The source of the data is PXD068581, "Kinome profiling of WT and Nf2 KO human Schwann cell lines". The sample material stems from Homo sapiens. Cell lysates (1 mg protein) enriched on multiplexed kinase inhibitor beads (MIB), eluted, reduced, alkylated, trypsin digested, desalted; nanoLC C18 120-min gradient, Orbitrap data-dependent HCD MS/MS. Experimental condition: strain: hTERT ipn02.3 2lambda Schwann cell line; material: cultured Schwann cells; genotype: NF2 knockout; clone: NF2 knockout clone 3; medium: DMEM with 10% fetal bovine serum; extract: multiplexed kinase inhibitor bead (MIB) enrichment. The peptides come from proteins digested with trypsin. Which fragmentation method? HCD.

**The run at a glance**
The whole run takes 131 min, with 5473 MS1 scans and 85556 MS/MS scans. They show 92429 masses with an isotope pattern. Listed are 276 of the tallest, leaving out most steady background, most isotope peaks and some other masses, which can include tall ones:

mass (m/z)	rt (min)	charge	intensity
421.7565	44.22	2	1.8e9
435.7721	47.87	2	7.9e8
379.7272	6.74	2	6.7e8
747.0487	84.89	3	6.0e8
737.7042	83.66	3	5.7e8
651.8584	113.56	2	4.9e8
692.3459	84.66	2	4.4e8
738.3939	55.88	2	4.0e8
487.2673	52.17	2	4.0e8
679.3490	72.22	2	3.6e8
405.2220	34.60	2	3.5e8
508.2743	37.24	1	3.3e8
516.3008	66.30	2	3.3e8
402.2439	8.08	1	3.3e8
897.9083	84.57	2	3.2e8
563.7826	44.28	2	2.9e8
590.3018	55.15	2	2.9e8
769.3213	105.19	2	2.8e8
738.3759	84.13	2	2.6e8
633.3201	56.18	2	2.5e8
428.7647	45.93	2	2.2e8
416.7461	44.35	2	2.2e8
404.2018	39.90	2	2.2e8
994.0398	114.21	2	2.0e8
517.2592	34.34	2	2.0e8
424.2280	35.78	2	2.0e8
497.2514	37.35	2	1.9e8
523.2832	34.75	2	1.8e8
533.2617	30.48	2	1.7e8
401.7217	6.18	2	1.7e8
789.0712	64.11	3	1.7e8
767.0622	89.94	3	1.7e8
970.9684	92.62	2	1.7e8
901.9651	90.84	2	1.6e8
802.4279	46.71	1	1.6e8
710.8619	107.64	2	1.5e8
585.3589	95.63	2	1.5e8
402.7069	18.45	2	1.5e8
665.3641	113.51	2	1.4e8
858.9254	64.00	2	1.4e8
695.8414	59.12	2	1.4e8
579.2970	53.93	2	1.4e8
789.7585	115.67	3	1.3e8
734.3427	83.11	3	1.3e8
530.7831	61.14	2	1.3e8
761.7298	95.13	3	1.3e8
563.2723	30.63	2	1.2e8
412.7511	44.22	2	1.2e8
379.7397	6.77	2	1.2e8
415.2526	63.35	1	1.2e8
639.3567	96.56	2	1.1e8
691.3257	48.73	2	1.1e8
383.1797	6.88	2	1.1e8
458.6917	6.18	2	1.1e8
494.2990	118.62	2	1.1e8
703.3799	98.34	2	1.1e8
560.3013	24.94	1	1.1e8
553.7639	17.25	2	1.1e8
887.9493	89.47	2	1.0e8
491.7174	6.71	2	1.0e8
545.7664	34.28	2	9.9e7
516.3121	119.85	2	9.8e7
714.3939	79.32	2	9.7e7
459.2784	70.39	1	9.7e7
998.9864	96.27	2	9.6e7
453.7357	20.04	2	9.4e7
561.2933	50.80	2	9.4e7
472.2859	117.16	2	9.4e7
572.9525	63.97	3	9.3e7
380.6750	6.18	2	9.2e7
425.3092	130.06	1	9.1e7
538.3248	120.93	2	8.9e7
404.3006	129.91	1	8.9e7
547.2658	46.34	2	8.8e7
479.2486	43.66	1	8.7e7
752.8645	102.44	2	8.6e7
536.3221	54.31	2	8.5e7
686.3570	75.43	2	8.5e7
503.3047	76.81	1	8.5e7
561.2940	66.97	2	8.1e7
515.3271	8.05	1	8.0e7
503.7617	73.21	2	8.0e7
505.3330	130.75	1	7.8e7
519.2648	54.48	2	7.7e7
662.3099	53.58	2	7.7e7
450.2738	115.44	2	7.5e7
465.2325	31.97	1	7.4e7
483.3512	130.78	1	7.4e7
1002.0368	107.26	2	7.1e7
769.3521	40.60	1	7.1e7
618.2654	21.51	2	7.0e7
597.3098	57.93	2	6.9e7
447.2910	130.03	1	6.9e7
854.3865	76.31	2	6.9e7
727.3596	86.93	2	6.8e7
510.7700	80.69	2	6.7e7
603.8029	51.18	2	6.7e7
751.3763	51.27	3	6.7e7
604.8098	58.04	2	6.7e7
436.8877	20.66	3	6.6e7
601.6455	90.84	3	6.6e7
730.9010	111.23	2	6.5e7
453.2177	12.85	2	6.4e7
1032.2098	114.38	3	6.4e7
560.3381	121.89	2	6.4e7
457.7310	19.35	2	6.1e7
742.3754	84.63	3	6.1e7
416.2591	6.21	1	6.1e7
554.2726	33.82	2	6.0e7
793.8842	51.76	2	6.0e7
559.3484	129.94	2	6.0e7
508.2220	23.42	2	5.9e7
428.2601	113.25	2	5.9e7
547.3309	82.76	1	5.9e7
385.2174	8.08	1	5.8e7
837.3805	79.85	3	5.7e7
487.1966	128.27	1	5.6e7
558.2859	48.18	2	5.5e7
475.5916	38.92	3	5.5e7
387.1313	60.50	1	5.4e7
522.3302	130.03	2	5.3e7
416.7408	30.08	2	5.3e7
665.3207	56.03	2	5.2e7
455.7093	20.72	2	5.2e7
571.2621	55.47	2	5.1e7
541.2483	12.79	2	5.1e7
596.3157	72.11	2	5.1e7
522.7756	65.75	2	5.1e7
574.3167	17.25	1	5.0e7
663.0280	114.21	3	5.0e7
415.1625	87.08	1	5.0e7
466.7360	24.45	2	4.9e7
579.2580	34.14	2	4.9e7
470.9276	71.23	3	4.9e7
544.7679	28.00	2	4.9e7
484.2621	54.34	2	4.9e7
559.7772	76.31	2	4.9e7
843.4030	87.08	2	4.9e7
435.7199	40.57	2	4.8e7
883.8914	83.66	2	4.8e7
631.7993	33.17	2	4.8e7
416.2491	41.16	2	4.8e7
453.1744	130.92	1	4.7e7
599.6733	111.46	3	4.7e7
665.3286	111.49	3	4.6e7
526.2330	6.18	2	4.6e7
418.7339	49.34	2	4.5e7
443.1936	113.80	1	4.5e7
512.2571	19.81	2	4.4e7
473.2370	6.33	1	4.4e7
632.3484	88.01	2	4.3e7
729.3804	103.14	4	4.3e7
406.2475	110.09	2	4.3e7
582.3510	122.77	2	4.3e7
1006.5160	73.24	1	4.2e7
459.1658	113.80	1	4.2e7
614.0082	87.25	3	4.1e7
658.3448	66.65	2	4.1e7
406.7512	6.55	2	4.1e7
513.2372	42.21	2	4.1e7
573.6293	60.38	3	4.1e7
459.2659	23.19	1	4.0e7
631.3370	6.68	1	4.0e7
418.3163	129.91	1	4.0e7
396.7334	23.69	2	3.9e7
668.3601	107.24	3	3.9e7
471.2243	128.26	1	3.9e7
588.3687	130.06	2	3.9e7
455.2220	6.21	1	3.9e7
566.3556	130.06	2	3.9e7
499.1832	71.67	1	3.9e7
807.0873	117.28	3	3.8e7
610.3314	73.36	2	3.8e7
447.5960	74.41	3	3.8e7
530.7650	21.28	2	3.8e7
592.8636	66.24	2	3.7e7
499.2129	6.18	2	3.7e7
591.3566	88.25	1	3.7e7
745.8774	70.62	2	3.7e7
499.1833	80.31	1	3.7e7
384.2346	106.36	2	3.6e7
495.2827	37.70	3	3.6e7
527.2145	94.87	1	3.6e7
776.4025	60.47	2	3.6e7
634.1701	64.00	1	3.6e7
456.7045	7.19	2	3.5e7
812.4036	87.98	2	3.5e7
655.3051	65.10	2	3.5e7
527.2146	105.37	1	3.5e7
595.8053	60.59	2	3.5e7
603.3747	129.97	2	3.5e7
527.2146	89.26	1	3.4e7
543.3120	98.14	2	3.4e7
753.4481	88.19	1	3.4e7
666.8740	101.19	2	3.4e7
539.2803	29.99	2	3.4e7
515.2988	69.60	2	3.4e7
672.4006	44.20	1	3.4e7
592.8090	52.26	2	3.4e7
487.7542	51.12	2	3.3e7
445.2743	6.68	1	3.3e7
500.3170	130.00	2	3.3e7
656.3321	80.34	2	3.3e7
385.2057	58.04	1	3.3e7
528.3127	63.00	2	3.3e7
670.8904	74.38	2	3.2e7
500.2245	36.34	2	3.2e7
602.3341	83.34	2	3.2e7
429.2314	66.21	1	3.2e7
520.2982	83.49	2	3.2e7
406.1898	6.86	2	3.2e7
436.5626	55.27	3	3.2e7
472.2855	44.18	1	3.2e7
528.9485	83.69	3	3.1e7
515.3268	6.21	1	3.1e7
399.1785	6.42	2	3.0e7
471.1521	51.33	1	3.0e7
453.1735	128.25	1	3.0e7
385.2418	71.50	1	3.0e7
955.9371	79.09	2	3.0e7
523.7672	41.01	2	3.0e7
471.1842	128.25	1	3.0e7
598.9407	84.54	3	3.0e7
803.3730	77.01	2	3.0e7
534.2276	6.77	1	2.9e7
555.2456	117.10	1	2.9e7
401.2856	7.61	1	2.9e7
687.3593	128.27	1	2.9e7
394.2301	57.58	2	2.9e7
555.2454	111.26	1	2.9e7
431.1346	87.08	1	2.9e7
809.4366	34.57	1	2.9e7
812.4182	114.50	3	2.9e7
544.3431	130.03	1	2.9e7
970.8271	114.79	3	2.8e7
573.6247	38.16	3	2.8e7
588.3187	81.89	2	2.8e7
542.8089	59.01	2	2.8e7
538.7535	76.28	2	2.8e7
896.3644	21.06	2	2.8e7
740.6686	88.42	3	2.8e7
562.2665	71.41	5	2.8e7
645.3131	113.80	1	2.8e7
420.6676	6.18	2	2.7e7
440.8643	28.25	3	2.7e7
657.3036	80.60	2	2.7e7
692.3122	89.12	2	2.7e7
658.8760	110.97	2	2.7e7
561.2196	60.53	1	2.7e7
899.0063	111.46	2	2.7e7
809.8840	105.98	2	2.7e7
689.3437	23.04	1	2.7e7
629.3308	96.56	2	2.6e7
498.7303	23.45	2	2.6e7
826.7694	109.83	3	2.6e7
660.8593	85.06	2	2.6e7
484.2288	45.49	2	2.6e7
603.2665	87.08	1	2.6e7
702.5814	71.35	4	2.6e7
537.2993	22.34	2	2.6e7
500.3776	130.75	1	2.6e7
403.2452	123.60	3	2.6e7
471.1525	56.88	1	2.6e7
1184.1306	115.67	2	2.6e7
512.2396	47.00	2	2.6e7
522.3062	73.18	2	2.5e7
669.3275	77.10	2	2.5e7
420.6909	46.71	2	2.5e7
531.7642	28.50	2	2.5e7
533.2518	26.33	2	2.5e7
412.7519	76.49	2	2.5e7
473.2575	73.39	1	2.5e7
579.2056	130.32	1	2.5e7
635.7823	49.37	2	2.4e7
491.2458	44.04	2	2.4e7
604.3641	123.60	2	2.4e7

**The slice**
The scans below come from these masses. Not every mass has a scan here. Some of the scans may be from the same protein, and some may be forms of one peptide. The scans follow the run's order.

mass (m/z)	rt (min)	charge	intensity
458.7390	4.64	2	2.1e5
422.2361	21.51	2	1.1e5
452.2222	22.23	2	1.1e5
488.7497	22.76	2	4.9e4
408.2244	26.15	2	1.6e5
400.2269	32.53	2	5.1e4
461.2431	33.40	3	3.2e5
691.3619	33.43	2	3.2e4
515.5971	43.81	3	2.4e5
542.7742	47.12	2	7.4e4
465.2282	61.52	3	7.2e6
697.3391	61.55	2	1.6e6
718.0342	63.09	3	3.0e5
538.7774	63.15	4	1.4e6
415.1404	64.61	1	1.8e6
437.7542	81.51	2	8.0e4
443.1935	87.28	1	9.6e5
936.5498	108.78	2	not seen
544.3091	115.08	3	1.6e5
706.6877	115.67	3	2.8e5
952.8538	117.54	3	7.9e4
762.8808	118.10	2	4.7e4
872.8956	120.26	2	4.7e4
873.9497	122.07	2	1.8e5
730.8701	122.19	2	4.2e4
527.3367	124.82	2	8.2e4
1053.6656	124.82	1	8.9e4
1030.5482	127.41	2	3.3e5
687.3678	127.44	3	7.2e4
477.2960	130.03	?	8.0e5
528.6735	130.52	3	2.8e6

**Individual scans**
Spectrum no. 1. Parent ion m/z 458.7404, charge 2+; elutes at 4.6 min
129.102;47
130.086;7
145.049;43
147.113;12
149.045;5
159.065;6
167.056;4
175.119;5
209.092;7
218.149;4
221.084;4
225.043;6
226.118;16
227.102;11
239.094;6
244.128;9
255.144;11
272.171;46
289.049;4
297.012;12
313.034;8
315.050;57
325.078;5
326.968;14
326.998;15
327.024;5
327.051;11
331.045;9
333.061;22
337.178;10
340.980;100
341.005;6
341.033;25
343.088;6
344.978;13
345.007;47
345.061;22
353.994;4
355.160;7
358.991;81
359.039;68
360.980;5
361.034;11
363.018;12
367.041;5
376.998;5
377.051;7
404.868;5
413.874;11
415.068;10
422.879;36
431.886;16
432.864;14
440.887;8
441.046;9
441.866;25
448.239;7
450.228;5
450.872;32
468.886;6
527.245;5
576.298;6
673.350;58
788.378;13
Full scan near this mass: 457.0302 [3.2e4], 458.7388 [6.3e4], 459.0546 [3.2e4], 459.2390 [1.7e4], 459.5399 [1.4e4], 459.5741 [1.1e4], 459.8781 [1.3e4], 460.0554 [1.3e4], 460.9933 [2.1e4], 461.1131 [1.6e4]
Candidates:
1. KDPQETAK	90%
Fragment assignments: [(147.11, "y1 +K"), (218.15, "y2 +A"), (448.24, "y4 +ET"), (576.30, "y5 +Q"), (673.35, "y6 +P"), (337.18, "y6 2+"), (788.38, "y7 +D"), (244.13, "b2 +KD"), (129.10, "y1-H2O"), (130.09, "y1-NH3"), (226.12, "b2-H2O"), (227.10, "b2-NH3"), (450.23, "precursor-NH3 2+")]

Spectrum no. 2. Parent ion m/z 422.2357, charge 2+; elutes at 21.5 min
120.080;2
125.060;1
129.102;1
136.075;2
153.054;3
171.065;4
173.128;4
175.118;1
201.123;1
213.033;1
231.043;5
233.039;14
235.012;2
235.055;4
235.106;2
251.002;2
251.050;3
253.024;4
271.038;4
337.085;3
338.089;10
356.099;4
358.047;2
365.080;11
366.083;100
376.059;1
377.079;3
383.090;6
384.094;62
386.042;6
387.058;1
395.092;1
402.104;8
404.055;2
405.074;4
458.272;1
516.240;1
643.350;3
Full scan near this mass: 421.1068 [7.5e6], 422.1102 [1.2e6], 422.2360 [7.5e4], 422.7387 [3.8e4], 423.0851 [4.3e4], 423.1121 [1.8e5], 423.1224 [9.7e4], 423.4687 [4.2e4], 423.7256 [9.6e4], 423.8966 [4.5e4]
Candidates: unassigned

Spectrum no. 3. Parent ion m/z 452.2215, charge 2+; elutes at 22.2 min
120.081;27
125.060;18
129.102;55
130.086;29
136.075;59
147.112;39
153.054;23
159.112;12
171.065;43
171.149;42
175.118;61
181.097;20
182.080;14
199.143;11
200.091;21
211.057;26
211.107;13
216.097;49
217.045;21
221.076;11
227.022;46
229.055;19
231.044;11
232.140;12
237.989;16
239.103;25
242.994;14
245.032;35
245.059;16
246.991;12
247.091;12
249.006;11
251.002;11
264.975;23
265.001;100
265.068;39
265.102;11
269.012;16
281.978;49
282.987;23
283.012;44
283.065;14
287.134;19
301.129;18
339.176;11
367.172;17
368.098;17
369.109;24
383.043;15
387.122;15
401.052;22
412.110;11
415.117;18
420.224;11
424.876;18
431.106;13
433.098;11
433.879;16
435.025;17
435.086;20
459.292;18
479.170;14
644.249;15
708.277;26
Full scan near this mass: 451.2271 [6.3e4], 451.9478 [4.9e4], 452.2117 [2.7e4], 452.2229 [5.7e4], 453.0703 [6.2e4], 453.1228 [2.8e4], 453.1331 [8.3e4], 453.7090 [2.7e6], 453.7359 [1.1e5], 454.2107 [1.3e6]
Candidates:
1. PM(+15.99)HDFLK	25%
Fragment assignments: [(147.11, "y1 +K"), (644.25, "b5"), (129.10, "y1-H2O"), (130.09, "y1-NH3"), (181.10, "b2-CH4SO"), (479.17, "b4-H2O"), (420.22, "precursor-CH4SO 2+"), (120.08, "F immonium")]

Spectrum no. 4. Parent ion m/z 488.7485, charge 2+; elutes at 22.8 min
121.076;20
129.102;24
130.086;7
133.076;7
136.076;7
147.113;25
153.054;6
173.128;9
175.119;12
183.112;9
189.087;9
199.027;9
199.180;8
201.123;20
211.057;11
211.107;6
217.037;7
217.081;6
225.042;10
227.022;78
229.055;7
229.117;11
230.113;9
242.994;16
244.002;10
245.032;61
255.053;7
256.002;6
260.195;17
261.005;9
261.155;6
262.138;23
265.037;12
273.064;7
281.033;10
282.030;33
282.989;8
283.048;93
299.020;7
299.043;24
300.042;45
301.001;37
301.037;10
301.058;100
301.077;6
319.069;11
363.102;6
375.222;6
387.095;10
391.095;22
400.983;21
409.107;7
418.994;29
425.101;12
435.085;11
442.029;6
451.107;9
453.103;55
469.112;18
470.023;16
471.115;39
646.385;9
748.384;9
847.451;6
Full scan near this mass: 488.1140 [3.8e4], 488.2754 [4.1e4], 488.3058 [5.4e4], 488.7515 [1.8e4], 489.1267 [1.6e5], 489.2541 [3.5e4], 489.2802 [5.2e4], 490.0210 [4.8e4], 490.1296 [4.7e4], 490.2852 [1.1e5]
Candidates:
1. EVDAQSSLK	90%
Fragment assignments: [(147.11, "y1 +K"), (260.20, "y2 +L"), (748.38, "y7"), (847.45, "y8 +V"), (229.12, "b2 +EV"), (129.10, "y1-H2O"), (130.09, "y1-NH3"), (211.11, "b2-H2O"), (201.12, "a2")]

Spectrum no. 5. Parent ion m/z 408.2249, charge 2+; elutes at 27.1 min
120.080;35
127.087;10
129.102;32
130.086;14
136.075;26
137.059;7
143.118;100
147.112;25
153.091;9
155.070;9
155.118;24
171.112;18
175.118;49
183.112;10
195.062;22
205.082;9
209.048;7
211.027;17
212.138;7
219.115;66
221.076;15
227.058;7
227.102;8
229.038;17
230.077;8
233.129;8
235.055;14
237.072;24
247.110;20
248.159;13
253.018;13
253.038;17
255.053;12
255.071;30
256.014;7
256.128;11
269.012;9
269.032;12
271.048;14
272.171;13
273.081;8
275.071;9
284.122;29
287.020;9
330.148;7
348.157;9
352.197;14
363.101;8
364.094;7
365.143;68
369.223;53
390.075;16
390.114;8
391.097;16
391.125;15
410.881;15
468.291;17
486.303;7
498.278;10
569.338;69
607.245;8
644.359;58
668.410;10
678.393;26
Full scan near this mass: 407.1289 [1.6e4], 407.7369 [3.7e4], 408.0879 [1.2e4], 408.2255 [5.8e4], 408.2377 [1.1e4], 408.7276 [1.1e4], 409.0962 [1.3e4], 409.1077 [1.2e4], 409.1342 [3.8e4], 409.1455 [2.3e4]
Candidates:
1. M(+15.99)VTVPPR	99%
Fragment assignments: [(175.12, "y1 +R"), (272.17, "y2 +P"), (369.22, "y3 +P"), (468.29, "y4 +V"), (569.34, "y5 +T"), (668.41, "y6 +V"), (247.11, "b2 +M(+15.99)V"), (348.16, "b3 +T"), (352.20, "y3-NH3"), (183.11, "b2-CH4SO"), (330.15, "b3-H2O"), (219.12, "a2")]

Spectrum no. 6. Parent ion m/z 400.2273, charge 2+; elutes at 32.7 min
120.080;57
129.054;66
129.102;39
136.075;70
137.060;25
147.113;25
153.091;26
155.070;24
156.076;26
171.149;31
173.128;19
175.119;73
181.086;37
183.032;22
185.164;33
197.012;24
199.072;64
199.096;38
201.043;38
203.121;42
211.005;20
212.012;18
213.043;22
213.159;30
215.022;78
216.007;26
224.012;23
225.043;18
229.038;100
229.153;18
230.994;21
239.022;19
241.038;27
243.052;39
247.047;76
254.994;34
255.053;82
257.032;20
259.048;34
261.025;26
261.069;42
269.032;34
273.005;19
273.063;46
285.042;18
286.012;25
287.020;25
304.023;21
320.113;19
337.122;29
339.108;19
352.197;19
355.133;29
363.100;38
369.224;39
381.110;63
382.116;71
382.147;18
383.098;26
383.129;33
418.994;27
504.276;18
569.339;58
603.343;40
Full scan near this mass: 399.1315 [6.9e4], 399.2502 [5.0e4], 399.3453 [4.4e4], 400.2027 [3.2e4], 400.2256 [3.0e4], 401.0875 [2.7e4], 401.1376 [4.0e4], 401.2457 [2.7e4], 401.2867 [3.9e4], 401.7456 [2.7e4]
Relative to scan 5, the neutral mass is about 16.00 Da lighter. Shared peaks include scan 5's y1, y3 and y5.
Candidates:
1. MVTVPPR	80%
Fragment assignments: [(175.12, "y1 +R"), (369.22, "y3 +PP"), (569.34, "y5 +TV"), (352.20, "y3-NH3"), (203.12, "a2")]

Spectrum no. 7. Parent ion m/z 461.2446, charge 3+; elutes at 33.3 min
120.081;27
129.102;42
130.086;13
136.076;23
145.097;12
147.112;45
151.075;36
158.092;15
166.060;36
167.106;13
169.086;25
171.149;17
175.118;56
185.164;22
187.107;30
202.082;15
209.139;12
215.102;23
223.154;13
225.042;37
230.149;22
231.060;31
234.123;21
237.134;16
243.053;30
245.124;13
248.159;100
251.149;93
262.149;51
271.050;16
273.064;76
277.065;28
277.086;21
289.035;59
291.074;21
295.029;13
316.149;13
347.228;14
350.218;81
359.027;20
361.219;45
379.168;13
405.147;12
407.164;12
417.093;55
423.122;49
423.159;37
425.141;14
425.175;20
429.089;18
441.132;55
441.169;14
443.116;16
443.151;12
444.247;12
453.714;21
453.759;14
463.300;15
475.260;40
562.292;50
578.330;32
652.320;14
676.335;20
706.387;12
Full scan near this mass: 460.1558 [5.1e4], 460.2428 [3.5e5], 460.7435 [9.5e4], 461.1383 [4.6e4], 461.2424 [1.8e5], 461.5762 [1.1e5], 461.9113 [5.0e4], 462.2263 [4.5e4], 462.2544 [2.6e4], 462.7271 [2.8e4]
Candidates:
1. IHVLDQNSNVSR	99%
Fragment assignments: [(175.12, "y1 +R"), (262.15, "y2 +S"), (361.22, "y3 +V"), (475.26, "y4 +N"), (562.29, "y5 +S"), (676.34, "y6 +N"), (251.15, "b2 +IH"), (350.22, "b3 +V"), (463.30, "b4 +L"), (578.33, "b5 +D"), (706.39, "b6 +Q"), (158.09, "y1-NH3"), (245.12, "y2-NH3"), (223.15, "a2")]

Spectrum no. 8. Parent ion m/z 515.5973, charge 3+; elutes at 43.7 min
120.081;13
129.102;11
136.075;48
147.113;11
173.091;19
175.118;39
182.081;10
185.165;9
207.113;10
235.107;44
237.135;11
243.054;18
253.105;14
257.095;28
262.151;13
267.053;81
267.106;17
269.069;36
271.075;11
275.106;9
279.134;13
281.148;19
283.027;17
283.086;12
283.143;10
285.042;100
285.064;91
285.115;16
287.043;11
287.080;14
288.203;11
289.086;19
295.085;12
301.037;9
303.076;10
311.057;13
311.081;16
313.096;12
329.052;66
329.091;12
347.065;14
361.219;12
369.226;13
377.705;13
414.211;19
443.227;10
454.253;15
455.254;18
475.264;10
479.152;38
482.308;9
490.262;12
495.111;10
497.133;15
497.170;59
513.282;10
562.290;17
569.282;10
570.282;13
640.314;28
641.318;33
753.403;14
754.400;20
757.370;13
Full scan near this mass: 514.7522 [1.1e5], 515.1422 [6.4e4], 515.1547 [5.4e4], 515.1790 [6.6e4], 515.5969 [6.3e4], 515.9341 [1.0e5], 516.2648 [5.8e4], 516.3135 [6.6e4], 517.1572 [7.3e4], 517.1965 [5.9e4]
Compared with scan 7, this peptide measures about 163.06 Da heavier. The peaks in common include scan 7's y1, y2, y3, y4 and y5. Shifted by that mass: that scan's b2 to 414.21 (b3 here), b3 to 513.28 (b4 here).
Candidates:
1. YIHVLDQNSNVSR	90%
Fragment assignments: [(175.12, "y1 +R"), (262.15, "y2 +S"), (361.22, "y3 +V"), (475.26, "y4 +N"), (562.29, "y5 +S"), (414.21, "b3 +YIH"), (513.28, "b4 +V"), (136.08, "Y immonium")]

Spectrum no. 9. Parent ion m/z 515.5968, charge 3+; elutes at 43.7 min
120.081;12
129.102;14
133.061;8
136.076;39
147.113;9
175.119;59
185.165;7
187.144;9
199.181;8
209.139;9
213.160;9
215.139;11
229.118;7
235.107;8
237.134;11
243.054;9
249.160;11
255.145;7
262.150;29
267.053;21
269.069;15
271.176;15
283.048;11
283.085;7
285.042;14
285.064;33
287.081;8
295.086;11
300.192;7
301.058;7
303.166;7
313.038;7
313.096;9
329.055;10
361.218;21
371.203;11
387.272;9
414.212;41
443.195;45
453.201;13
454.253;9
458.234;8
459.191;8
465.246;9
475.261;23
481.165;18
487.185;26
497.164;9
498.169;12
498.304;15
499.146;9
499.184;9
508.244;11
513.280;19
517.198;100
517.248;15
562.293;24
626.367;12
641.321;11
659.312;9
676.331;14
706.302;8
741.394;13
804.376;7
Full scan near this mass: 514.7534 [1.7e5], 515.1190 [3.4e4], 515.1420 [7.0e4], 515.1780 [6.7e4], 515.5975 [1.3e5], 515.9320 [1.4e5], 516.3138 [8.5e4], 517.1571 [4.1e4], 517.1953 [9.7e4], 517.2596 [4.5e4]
Same precursor as scan 8 and at about the same time. The peaks in common include scan 8's b3, b4, y1, y2, y3, y4 and y5.
Candidates:
1. YIHVLDQNSNVSR	99%
Fragment assignments: [(175.12, "y1 +R"), (262.15, "y2 +S"), (361.22, "y3 +V"), (475.26, "y4 +N"), (562.29, "y5 +S"), (676.33, "y6 +N"), (414.21, "b3 +YIH"), (513.28, "b4 +V"), (626.37, "b5 +L"), (741.39, "b6 +D"), (371.20, "b6 2+"), (458.23, "y4-NH3"), (659.31, "y6-NH3"), (508.24, "y9-NH3 2+"), (249.16, "a2"), (465.25, "int HVLD"), (136.08, "Y immonium")]

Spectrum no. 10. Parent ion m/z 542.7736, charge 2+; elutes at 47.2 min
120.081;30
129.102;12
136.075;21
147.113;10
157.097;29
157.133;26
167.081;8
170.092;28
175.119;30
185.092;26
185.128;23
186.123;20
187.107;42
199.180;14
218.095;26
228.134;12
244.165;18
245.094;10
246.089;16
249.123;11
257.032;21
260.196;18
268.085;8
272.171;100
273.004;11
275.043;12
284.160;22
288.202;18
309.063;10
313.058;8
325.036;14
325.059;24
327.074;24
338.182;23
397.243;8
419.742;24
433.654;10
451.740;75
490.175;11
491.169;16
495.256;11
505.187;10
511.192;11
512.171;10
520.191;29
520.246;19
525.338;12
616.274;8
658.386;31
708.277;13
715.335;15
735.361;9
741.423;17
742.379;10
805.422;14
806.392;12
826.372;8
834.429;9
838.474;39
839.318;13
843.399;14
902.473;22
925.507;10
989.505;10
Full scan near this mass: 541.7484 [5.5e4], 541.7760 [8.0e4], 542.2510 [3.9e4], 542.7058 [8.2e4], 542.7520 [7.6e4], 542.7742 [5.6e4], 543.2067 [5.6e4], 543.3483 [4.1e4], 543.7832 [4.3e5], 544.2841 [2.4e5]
Candidates:
1. AAVQVYDYR	90%
Fragment assignments: [(175.12, "y1 +R"), (338.18, "y2 +Y"), (616.27, "y4 +YD"), (715.34, "y5 +V"), (843.40, "y6 +Q"), (826.37, "y6-NH3"), (136.08, "Y immonium")]

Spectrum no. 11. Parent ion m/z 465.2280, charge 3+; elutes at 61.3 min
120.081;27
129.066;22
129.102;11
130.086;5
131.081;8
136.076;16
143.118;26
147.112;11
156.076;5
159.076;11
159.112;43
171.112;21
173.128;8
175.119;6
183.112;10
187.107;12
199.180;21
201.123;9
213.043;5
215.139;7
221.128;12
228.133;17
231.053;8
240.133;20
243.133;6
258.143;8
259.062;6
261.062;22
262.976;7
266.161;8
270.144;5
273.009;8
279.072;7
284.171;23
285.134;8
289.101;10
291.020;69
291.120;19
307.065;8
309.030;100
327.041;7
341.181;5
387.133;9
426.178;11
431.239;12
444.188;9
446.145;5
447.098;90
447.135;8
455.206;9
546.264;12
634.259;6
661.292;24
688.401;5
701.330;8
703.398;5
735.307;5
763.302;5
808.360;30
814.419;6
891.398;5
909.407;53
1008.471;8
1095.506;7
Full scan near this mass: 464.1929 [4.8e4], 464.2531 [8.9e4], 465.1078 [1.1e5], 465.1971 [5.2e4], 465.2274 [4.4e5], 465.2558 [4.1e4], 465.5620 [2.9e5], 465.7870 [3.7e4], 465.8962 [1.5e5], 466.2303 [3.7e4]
Candidates:
1. GAVASVTFDDFHK	99%
Fragment assignments: [(147.11, "y1 +K"), (284.17, "y2 +H"), (431.24, "y3 +F"), (546.26, "y4 +D"), (661.29, "y5 +D"), (808.36, "y6 +F"), (909.41, "y7 +T"), (455.21, "y7 2+"), (1008.47, "y8 +V"), (1095.51, "y9 +S"), (129.07, "b2 +GA"), (228.13, "b3 +V"), (129.10, "y1-H2O"), (130.09, "y1-NH3"), (266.16, "y2-H2O"), (891.40, "y7-H2O"), (240.13, "int VAS-H2O"), (258.14, "int VAS"), (120.08, "F immonium")]

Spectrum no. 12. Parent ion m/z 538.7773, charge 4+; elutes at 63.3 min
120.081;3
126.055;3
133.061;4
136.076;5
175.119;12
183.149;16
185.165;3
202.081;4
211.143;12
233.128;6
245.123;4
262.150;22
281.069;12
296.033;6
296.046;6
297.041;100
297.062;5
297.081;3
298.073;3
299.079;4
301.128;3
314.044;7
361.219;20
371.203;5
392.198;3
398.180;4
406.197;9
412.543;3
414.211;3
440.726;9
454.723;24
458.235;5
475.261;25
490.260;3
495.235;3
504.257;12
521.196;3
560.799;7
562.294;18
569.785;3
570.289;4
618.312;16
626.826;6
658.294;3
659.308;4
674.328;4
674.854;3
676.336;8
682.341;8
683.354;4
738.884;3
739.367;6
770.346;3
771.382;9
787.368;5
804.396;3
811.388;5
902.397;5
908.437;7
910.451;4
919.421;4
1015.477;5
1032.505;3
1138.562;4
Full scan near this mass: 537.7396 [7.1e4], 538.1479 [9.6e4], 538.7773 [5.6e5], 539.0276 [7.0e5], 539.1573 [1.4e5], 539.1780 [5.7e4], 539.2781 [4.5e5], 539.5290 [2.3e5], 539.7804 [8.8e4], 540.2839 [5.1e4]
Relative to scan 8, this peptide measures about 607.31 Da heavier. Recurring here: scan 8's y1, y2, y3, y4 and y5.
Candidates:
1. IPPYHYIHVLDQNSNVSR	95%
Fragment assignments: [(175.12, "y1 +R"), (262.15, "y2 +S"), (361.22, "y3 +V"), (475.26, "y4 +N"), (562.29, "y5 +S"), (676.34, "y6 +N"), (804.40, "y7 +Q"), (919.42, "y8 +D"), (1032.51, "y9 +L"), (211.14, "b2 +IP"), (771.38, "b6"), (560.80, "b9 2+ +IHV"), (674.85, "b11 2+ +LD"), (738.88, "b12 2+ +Q"), (245.12, "y2-NH3"), (458.24, "y4-NH3"), (659.31, "y6-NH3"), (787.37, "y7-NH3"), (902.40, "y8-NH3"), (1015.48, "y9-NH3"), (183.15, "a2"), (398.18, "int PYH"), (414.21, "int HYI"), (495.24, "int PPYH"), (658.29, "int PPYHY"), (674.33, "int PYHYI"), (811.39, "int PYHYIH"), (136.08, "Y immonium")]

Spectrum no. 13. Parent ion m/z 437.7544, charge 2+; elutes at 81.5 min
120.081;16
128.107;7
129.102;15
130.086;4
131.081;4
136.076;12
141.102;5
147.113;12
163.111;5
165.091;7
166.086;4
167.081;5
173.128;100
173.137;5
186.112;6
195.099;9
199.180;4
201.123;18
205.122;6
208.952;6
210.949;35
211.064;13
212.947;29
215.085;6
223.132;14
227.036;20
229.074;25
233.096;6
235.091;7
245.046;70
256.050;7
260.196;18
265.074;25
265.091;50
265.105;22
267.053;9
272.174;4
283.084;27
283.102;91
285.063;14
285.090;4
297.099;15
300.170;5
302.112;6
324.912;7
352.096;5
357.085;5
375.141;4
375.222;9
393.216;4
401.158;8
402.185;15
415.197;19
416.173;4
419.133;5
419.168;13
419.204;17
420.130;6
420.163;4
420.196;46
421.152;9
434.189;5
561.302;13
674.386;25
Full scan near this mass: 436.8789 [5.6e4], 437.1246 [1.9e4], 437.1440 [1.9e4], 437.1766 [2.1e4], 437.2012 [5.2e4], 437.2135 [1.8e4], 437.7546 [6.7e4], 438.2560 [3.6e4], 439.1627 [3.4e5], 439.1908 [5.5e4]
Candidates:
1. SILWDLK	85%
Fragment assignments: [(147.11, "y1 +K"), (260.20, "y2 +L"), (375.22, "y3 +D"), (561.30, "y4 +W"), (674.39, "y5 +L"), (201.12, "b2 +SI"), (129.10, "y1-H2O"), (130.09, "y1-NH3"), (173.13, "a2")]

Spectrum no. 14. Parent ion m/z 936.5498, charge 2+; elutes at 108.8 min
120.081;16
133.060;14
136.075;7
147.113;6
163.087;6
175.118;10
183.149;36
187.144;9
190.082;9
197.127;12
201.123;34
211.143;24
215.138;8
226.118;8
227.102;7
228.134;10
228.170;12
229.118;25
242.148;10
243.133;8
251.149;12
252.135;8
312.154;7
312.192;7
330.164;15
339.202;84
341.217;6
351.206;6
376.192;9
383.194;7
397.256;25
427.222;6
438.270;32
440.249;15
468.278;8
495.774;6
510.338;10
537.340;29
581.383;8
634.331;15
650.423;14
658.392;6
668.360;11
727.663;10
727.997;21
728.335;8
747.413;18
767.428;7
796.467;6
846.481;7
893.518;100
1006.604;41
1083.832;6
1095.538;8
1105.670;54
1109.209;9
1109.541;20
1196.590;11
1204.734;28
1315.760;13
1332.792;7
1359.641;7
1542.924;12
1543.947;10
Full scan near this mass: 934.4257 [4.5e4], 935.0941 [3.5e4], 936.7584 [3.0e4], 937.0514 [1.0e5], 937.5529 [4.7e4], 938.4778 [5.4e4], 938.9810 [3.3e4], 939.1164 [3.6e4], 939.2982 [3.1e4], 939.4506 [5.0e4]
Candidates:
1. DITPLQVVLPNTALHLK	99%
Fragment assignments: [(147.11, "y1 +K"), (397.26, "y3 +HL"), (510.34, "y4 +L"), (581.38, "y5 +A"), (796.47, "y7 +NT"), (893.52, "y8 +P"), (1006.60, "y9 +L"), (1105.67, "y10 +V"), (1204.73, "y11 +V"), (1332.79, "y12 +Q"), (1542.92, "y14 +PL"), (229.12, "b2 +DI"), (330.16, "b3 +T"), (427.22, "b4 +P"), (668.36, "b6 +LQ"), (767.43, "b7 +V"), (1315.76, "y12-NH3"), (658.39, "y12-NH3 2+"), (312.15, "b3-H2O"), (201.12, "a2"), (183.15, "int PL-CO"), (187.14, "int IT-CO"), (197.13, "int IT-H2O"), (211.14, "int PL"), (215.14, "int IT"), (228.13, "int QV"), (242.15, "int LQ"), (251.15, "int LH"), (312.19, "int ITP"), (339.20, "int PLQ"), (341.22, "int LQV"), (438.27, "int PLQV"), (440.25, "int TPLQ"), (537.34, "int PLQVV"), (634.33, "int PNTALH"), (650.42, "int PLQVVL")]

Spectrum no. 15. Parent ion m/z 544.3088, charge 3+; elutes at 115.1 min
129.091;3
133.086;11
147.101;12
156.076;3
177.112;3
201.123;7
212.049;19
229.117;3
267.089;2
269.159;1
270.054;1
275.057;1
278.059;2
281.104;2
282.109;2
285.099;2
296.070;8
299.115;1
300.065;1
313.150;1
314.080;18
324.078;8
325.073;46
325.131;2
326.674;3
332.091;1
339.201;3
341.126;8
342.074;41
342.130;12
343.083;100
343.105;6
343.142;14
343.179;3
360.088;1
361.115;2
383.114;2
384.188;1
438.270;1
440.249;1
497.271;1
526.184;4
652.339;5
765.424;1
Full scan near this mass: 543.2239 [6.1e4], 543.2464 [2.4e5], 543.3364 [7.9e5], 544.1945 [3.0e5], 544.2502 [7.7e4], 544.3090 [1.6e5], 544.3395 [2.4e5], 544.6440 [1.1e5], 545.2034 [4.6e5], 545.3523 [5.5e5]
Compared with scan 14, the neutral mass is about 241.18 Da lighter. Recurring here: that scan's b2. Shifted by that mass: that scan's y3 to 156.08 (y1 here), y4 to 269.16 (y2 here), y8 to 652.34 (y6 here), y9 to 765.42 (y7 here).
Candidates:
1. DITPLQVVLPNTALH	50%
Fragment assignments: [(156.08, "y1 +H"), (269.16, "y2 +L"), (652.34, "y6"), (326.67, "y6 2+"), (765.42, "y7 +L"), (229.12, "b2 +DI"), (201.12, "a2")]

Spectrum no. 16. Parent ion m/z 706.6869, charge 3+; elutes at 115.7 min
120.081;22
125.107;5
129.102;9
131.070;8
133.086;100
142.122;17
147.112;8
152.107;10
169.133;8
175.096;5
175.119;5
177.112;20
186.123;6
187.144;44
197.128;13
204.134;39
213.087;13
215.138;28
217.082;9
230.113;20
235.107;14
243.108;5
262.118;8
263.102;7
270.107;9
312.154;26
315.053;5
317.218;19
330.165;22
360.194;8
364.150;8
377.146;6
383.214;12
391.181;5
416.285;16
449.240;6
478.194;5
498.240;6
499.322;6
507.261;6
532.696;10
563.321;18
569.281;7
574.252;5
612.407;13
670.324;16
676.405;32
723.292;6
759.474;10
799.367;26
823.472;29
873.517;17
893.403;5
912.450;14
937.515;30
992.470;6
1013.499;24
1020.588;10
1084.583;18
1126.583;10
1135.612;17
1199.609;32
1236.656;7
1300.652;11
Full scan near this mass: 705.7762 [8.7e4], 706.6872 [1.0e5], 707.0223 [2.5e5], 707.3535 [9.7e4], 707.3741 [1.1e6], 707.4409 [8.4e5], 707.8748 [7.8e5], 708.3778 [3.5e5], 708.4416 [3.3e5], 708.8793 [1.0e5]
Candidates:
1. LGPDFFTDVITIETADHAR	99%
Fragment assignments: [(175.12, "y1 +R"), (383.21, "y3 +HA"), (498.24, "y4 +D"), (569.28, "y5 +A"), (670.32, "y6 +T"), (799.37, "y7 +E"), (912.45, "y8 +I"), (1013.50, "y9 +T"), (1126.58, "y10 +I"), (893.40, "b8"), (992.47, "b9 +V"), (391.18, "y7-H2O 2+"), (120.08, "F immonium")]

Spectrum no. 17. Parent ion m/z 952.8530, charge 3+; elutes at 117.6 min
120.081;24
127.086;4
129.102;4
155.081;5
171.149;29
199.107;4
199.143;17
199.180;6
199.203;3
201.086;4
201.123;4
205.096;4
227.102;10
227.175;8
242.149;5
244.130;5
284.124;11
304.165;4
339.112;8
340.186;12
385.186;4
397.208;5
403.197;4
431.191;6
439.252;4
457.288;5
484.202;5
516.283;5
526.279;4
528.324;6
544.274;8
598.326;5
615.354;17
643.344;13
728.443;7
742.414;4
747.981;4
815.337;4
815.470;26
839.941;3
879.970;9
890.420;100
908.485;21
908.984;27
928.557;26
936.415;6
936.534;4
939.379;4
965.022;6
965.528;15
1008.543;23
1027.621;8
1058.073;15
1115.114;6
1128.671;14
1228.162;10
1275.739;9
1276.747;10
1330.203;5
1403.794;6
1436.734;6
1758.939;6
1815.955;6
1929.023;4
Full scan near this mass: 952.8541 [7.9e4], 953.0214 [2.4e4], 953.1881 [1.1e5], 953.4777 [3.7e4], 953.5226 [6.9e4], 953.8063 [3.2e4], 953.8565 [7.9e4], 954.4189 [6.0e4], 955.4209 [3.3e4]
Candidates:
1. VVFGPELVSLGPEEQFTVLSLSAGRPK	99%
Fragment assignments: [(457.29, "y4"), (528.32, "y5 +A"), (615.35, "y6 +S"), (728.44, "y7 +L"), (815.47, "y8 +S"), (928.56, "y9 +L"), (1027.62, "y10 +V"), (1128.67, "y11 +T"), (1275.74, "y12 +F"), (1403.79, "y13 +Q"), (1758.94, "y16 +PEE"), (879.97, "y16 2+"), (1815.96, "y17 +G"), (908.49, "y17 2+"), (965.02, "y18 2+ +L"), (1008.54, "y19 2+ +S"), (1058.07, "y20 2+ +V"), (199.14, "b2 +VV"), (742.41, "b7"), (129.10, "y1-H2O"), (598.33, "y6-NH3"), (171.15, "a2"), (127.09, "int GP-CO"), (155.08, "int GP"), (199.11, "int PE-CO"), (201.12, "int SL"), (205.10, "int FG"), (227.10, "int PE"), (284.12, "int GPE"), (304.17, "int VFG"), (340.19, "int PEL"), (397.21, "int GPEL"), (431.19, "int FGPE"), (439.25, "int PELV"), (484.20, "int PEEQ"), (120.08, "F immonium"), (908.98, "y17 2+ iso1"), (1276.75, "y12 iso1")]

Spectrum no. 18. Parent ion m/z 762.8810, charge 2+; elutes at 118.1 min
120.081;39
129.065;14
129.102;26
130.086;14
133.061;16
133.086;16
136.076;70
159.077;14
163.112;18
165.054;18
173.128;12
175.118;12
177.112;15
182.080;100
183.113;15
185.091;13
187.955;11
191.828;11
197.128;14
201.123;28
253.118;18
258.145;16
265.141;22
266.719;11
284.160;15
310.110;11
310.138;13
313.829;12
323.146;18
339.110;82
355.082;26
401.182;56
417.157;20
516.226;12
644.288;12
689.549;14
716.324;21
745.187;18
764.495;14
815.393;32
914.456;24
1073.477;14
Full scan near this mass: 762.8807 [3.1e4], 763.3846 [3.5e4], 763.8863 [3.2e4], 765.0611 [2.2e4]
Candidates:
1. VTGEEWLVTTVGAY	99%
Fragment assignments: [(182.08, "y1 +Y"), (253.12, "y2 +A"), (310.14, "y3 +G"), (201.12, "b2 +VT"), (258.15, "b3 +G"), (516.23, "b5 +EE"), (815.39, "b7 +WL"), (914.46, "b8 +V"), (183.11, "b2-H2O"), (173.13, "a2"), (417.16, "int TGEE"), (136.08, "Y immonium")]

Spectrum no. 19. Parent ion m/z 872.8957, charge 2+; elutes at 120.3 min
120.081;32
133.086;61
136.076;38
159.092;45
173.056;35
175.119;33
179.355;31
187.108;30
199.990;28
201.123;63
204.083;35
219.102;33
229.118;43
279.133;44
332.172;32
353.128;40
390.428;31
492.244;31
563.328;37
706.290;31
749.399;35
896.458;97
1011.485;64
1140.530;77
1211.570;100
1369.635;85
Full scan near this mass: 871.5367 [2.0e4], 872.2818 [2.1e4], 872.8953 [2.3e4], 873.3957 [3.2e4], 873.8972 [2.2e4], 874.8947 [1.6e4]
Candidates:
1. DLM(+15.99)GTAEDFADQFLR	99%
Fragment assignments: [(175.12, "y1 +R"), (563.33, "y4 +QFL"), (749.40, "y6 +AD"), (896.46, "y7 +F"), (1011.49, "y8 +D"), (1140.53, "y9 +E"), (1211.57, "y10 +A"), (1369.64, "y12 +GT"), (229.12, "b2 +DL"), (201.12, "a2"), (120.08, "F immonium")]

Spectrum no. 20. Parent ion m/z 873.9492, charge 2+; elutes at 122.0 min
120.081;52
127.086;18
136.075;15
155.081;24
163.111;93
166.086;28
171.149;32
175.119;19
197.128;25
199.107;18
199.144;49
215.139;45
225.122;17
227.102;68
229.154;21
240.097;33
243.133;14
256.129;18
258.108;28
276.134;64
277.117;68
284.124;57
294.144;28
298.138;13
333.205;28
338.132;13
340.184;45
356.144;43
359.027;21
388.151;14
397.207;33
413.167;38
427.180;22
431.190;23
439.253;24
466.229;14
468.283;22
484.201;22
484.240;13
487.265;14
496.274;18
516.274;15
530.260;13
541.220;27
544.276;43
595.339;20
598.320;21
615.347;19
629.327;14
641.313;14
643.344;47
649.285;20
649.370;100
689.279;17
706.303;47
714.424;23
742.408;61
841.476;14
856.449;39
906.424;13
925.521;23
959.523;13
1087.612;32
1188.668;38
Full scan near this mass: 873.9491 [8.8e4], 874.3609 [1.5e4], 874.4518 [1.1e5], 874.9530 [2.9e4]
Relative to scan 17, the neutral mass is about 1109.65 Da lighter. Shared peaks include that scan's b2 and b7. Shifted by that mass: that scan's y12 to 166.09 (y1 here), y13 to 294.14 (y2 here), y16 to 649.29 (y5 here), y17 to 706.30 (y6 here).
Candidates:
1. VVFGPELVSLGPEEQF	99%
Fragment assignments: [(166.09, "y1 +F"), (294.14, "y2 +Q"), (649.29, "y5 +PEE"), (706.30, "y6 +G"), (906.42, "y8 +SL"), (199.14, "b2 +VV"), (629.33, "b6"), (742.41, "b7 +L"), (841.48, "b8 +V"), (276.13, "y2-H2O"), (277.12, "y2-NH3"), (689.28, "y6-NH3"), (171.15, "a2"), (284.12, "int GPE"), (338.13, "int PEE-H2O"), (340.18, "int PEL"), (356.14, "int PEE"), (397.21, "int GPEL"), (413.17, "int GPEE"), (431.19, "int FGPE"), (439.25, "int PELV"), (484.20, "int PEEQ"), (120.08, "F immonium")]

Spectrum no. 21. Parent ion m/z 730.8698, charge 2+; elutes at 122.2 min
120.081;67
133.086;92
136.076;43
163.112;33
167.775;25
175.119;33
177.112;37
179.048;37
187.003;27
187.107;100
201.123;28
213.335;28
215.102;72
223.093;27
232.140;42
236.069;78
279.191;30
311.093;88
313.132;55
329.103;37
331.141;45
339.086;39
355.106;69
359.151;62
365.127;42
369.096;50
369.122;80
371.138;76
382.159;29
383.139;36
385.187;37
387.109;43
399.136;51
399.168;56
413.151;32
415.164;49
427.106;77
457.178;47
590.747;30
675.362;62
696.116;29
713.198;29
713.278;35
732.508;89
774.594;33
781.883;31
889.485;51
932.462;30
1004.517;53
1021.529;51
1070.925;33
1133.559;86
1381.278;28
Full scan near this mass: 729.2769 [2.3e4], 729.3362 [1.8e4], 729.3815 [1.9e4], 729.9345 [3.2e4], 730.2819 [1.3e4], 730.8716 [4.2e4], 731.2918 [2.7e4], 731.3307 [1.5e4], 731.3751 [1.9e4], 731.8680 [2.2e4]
Candidates:
1. DVIEDTLGC(+57.02)LLGR	99%
Fragment assignments: [(175.12, "y1 +R"), (232.14, "y2 +G"), (675.36, "y6"), (889.49, "y8 +TL"), (1004.52, "y9 +D"), (1133.56, "y10 +E"), (215.10, "b2 +DV"), (187.11, "a2")]

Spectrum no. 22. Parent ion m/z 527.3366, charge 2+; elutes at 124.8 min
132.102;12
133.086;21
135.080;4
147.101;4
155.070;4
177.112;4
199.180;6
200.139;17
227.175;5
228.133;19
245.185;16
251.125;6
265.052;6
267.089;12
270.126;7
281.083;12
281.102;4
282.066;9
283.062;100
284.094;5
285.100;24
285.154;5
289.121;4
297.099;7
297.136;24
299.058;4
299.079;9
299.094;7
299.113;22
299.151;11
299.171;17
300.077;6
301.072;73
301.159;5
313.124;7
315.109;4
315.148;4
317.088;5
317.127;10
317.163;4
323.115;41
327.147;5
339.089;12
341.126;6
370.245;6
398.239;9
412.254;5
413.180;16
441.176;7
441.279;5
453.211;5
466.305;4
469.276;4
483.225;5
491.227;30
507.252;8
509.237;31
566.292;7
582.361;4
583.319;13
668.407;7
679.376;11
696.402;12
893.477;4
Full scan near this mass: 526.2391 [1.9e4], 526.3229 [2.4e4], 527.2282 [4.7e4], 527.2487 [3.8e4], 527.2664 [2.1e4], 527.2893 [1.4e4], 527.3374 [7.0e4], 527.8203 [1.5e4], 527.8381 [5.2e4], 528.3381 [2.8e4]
Candidates:
1. NLALGGGLLLL	99%
Fragment assignments: [(132.10, "y1 +L"), (245.19, "y2 +L"), (228.13, "b2 +NL"), (299.17, "b3 +A"), (412.25, "b4 +L"), (469.28, "b5 +G"), (583.32, "b7 +GG"), (696.40, "b8 +L"), (227.18, "y2-H2O"), (566.29, "b7-NH3"), (679.38, "b8-NH3"), (200.14, "a2"), (441.28, "a5"), (668.41, "a8")]

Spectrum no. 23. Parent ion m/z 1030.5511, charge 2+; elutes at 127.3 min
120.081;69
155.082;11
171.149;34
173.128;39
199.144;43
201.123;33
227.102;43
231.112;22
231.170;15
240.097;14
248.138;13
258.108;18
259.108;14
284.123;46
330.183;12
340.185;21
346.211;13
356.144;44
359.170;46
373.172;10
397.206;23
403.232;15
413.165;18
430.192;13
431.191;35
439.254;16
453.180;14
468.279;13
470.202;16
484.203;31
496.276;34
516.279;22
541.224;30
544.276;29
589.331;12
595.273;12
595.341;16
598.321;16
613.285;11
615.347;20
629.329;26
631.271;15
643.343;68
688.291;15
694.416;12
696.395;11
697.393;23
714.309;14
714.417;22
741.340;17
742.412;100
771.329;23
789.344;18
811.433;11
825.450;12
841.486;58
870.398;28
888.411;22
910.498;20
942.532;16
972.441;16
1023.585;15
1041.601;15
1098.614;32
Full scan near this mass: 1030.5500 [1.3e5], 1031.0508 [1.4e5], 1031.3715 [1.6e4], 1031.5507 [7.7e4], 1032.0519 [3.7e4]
Compared with scan 20, this peptide measures about 313.20 Da heavier. The peaks in common include that scan's b2, b6, b7 and b8.
Candidates:
1. VVFGPELVSLGPEEQFTVL	99%
Fragment assignments: [(231.17, "y2 +VL"), (199.14, "b2 +VV"), (346.21, "b3 +F"), (403.23, "b4 +G"), (629.33, "b6 +PE"), (742.41, "b7 +L"), (841.49, "b8 +V"), (1041.60, "b10 +SL"), (1098.61, "b11 +G"), (589.33, "y5-H2O"), (910.50, "b9-H2O"), (1023.59, "b10-H2O"), (171.15, "a2"), (714.42, "a7"), (284.12, "int GPE"), (340.19, "int PEL"), (356.14, "int PEE"), (397.21, "int GPEL"), (413.17, "int GPEE"), (431.19, "int FGPE"), (439.25, "int PELV"), (484.20, "int PEEQ"), (631.27, "int PEEQF"), (120.08, "F immonium")]

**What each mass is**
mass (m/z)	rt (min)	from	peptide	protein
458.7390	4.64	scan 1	KDPQETAK	MVP
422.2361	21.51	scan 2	no label	-
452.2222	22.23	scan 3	PM(+15.99)HDFLK (only a guess)	SURF4, if the peptide is right
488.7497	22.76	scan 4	EVDAQSSLK	SYNE1
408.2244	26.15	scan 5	M(+15.99)VTVPPR	MVP
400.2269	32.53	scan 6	MVTVPPR (uncertain)	MVP, if the peptide is right
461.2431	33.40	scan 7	IHVLDQNSNVSR	MVP
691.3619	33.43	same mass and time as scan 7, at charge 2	IHVLDQNSNVSR	MVP
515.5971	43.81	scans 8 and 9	YIHVLDQNSNVSR	MVP
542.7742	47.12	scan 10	AAVQVYDYR	MVP
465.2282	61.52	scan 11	GAVASVTFDDFHK	MVP
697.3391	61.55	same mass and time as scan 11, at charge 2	GAVASVTFDDFHK	MVP
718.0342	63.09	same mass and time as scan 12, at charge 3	IPPYHYIHVLDQNSNVSR	MVP
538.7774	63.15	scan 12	IPPYHYIHVLDQNSNVSR	MVP
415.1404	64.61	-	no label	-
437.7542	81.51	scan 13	SILWDLK	SURF4
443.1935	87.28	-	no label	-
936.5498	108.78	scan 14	DITPLQVVLPNTALHLK	MVP
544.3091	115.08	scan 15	DITPLQVVLPNTALH (uncertain)	MVP, if the peptide is right
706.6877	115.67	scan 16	LGPDFFTDVITIETADHAR	MVP
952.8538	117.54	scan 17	VVFGPELVSLGPEEQFTVLSLSAGRPK	MVP
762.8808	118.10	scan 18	VTGEEWLVTTVGAY	MVP
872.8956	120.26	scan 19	DLM(+15.99)GTAEDFADQFLR	SURF4
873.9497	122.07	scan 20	VVFGPELVSLGPEEQF	MVP
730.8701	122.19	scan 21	DVIEDTLGC(+57.02)LLGR	SYNE1
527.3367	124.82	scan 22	NLALGGGLLLL	SURF4
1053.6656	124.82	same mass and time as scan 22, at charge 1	NLALGGGLLLL	SURF4
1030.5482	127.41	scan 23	VVFGPELVSLGPEEQFTVL	MVP
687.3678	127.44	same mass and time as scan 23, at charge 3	VVFGPELVSLGPEEQFTVL	MVP
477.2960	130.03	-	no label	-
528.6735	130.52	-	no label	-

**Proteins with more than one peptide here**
- Scans 1, 5, 7, 8, 9, 10, 11, 12, 14, 16, 17, 18, 20 and 23: 13 peptides of Major vault protein (MVP, Q14764). These scans cover residues 10-27, 50-56, 108-124, 191-204, 466-474, 480-506, 518-536, 553-560 and 581-593 of its 893 residues. Scans 6 and 15 may belong here too.
- Scans 4 and 21: 2 peptides of Nesprin-1 (SYNE1, Q8NF91). These scans cover residues 6452-6464 and 6848-6856 of its 8797 residues.
- Scans 13, 19 and 22: 3 peptides of Surfeit locus protein 4 (SURF4, O15260). These scans cover residues 5-19, 109-115 and 120-130 of its 269 residues. Scan 3 may belong here too.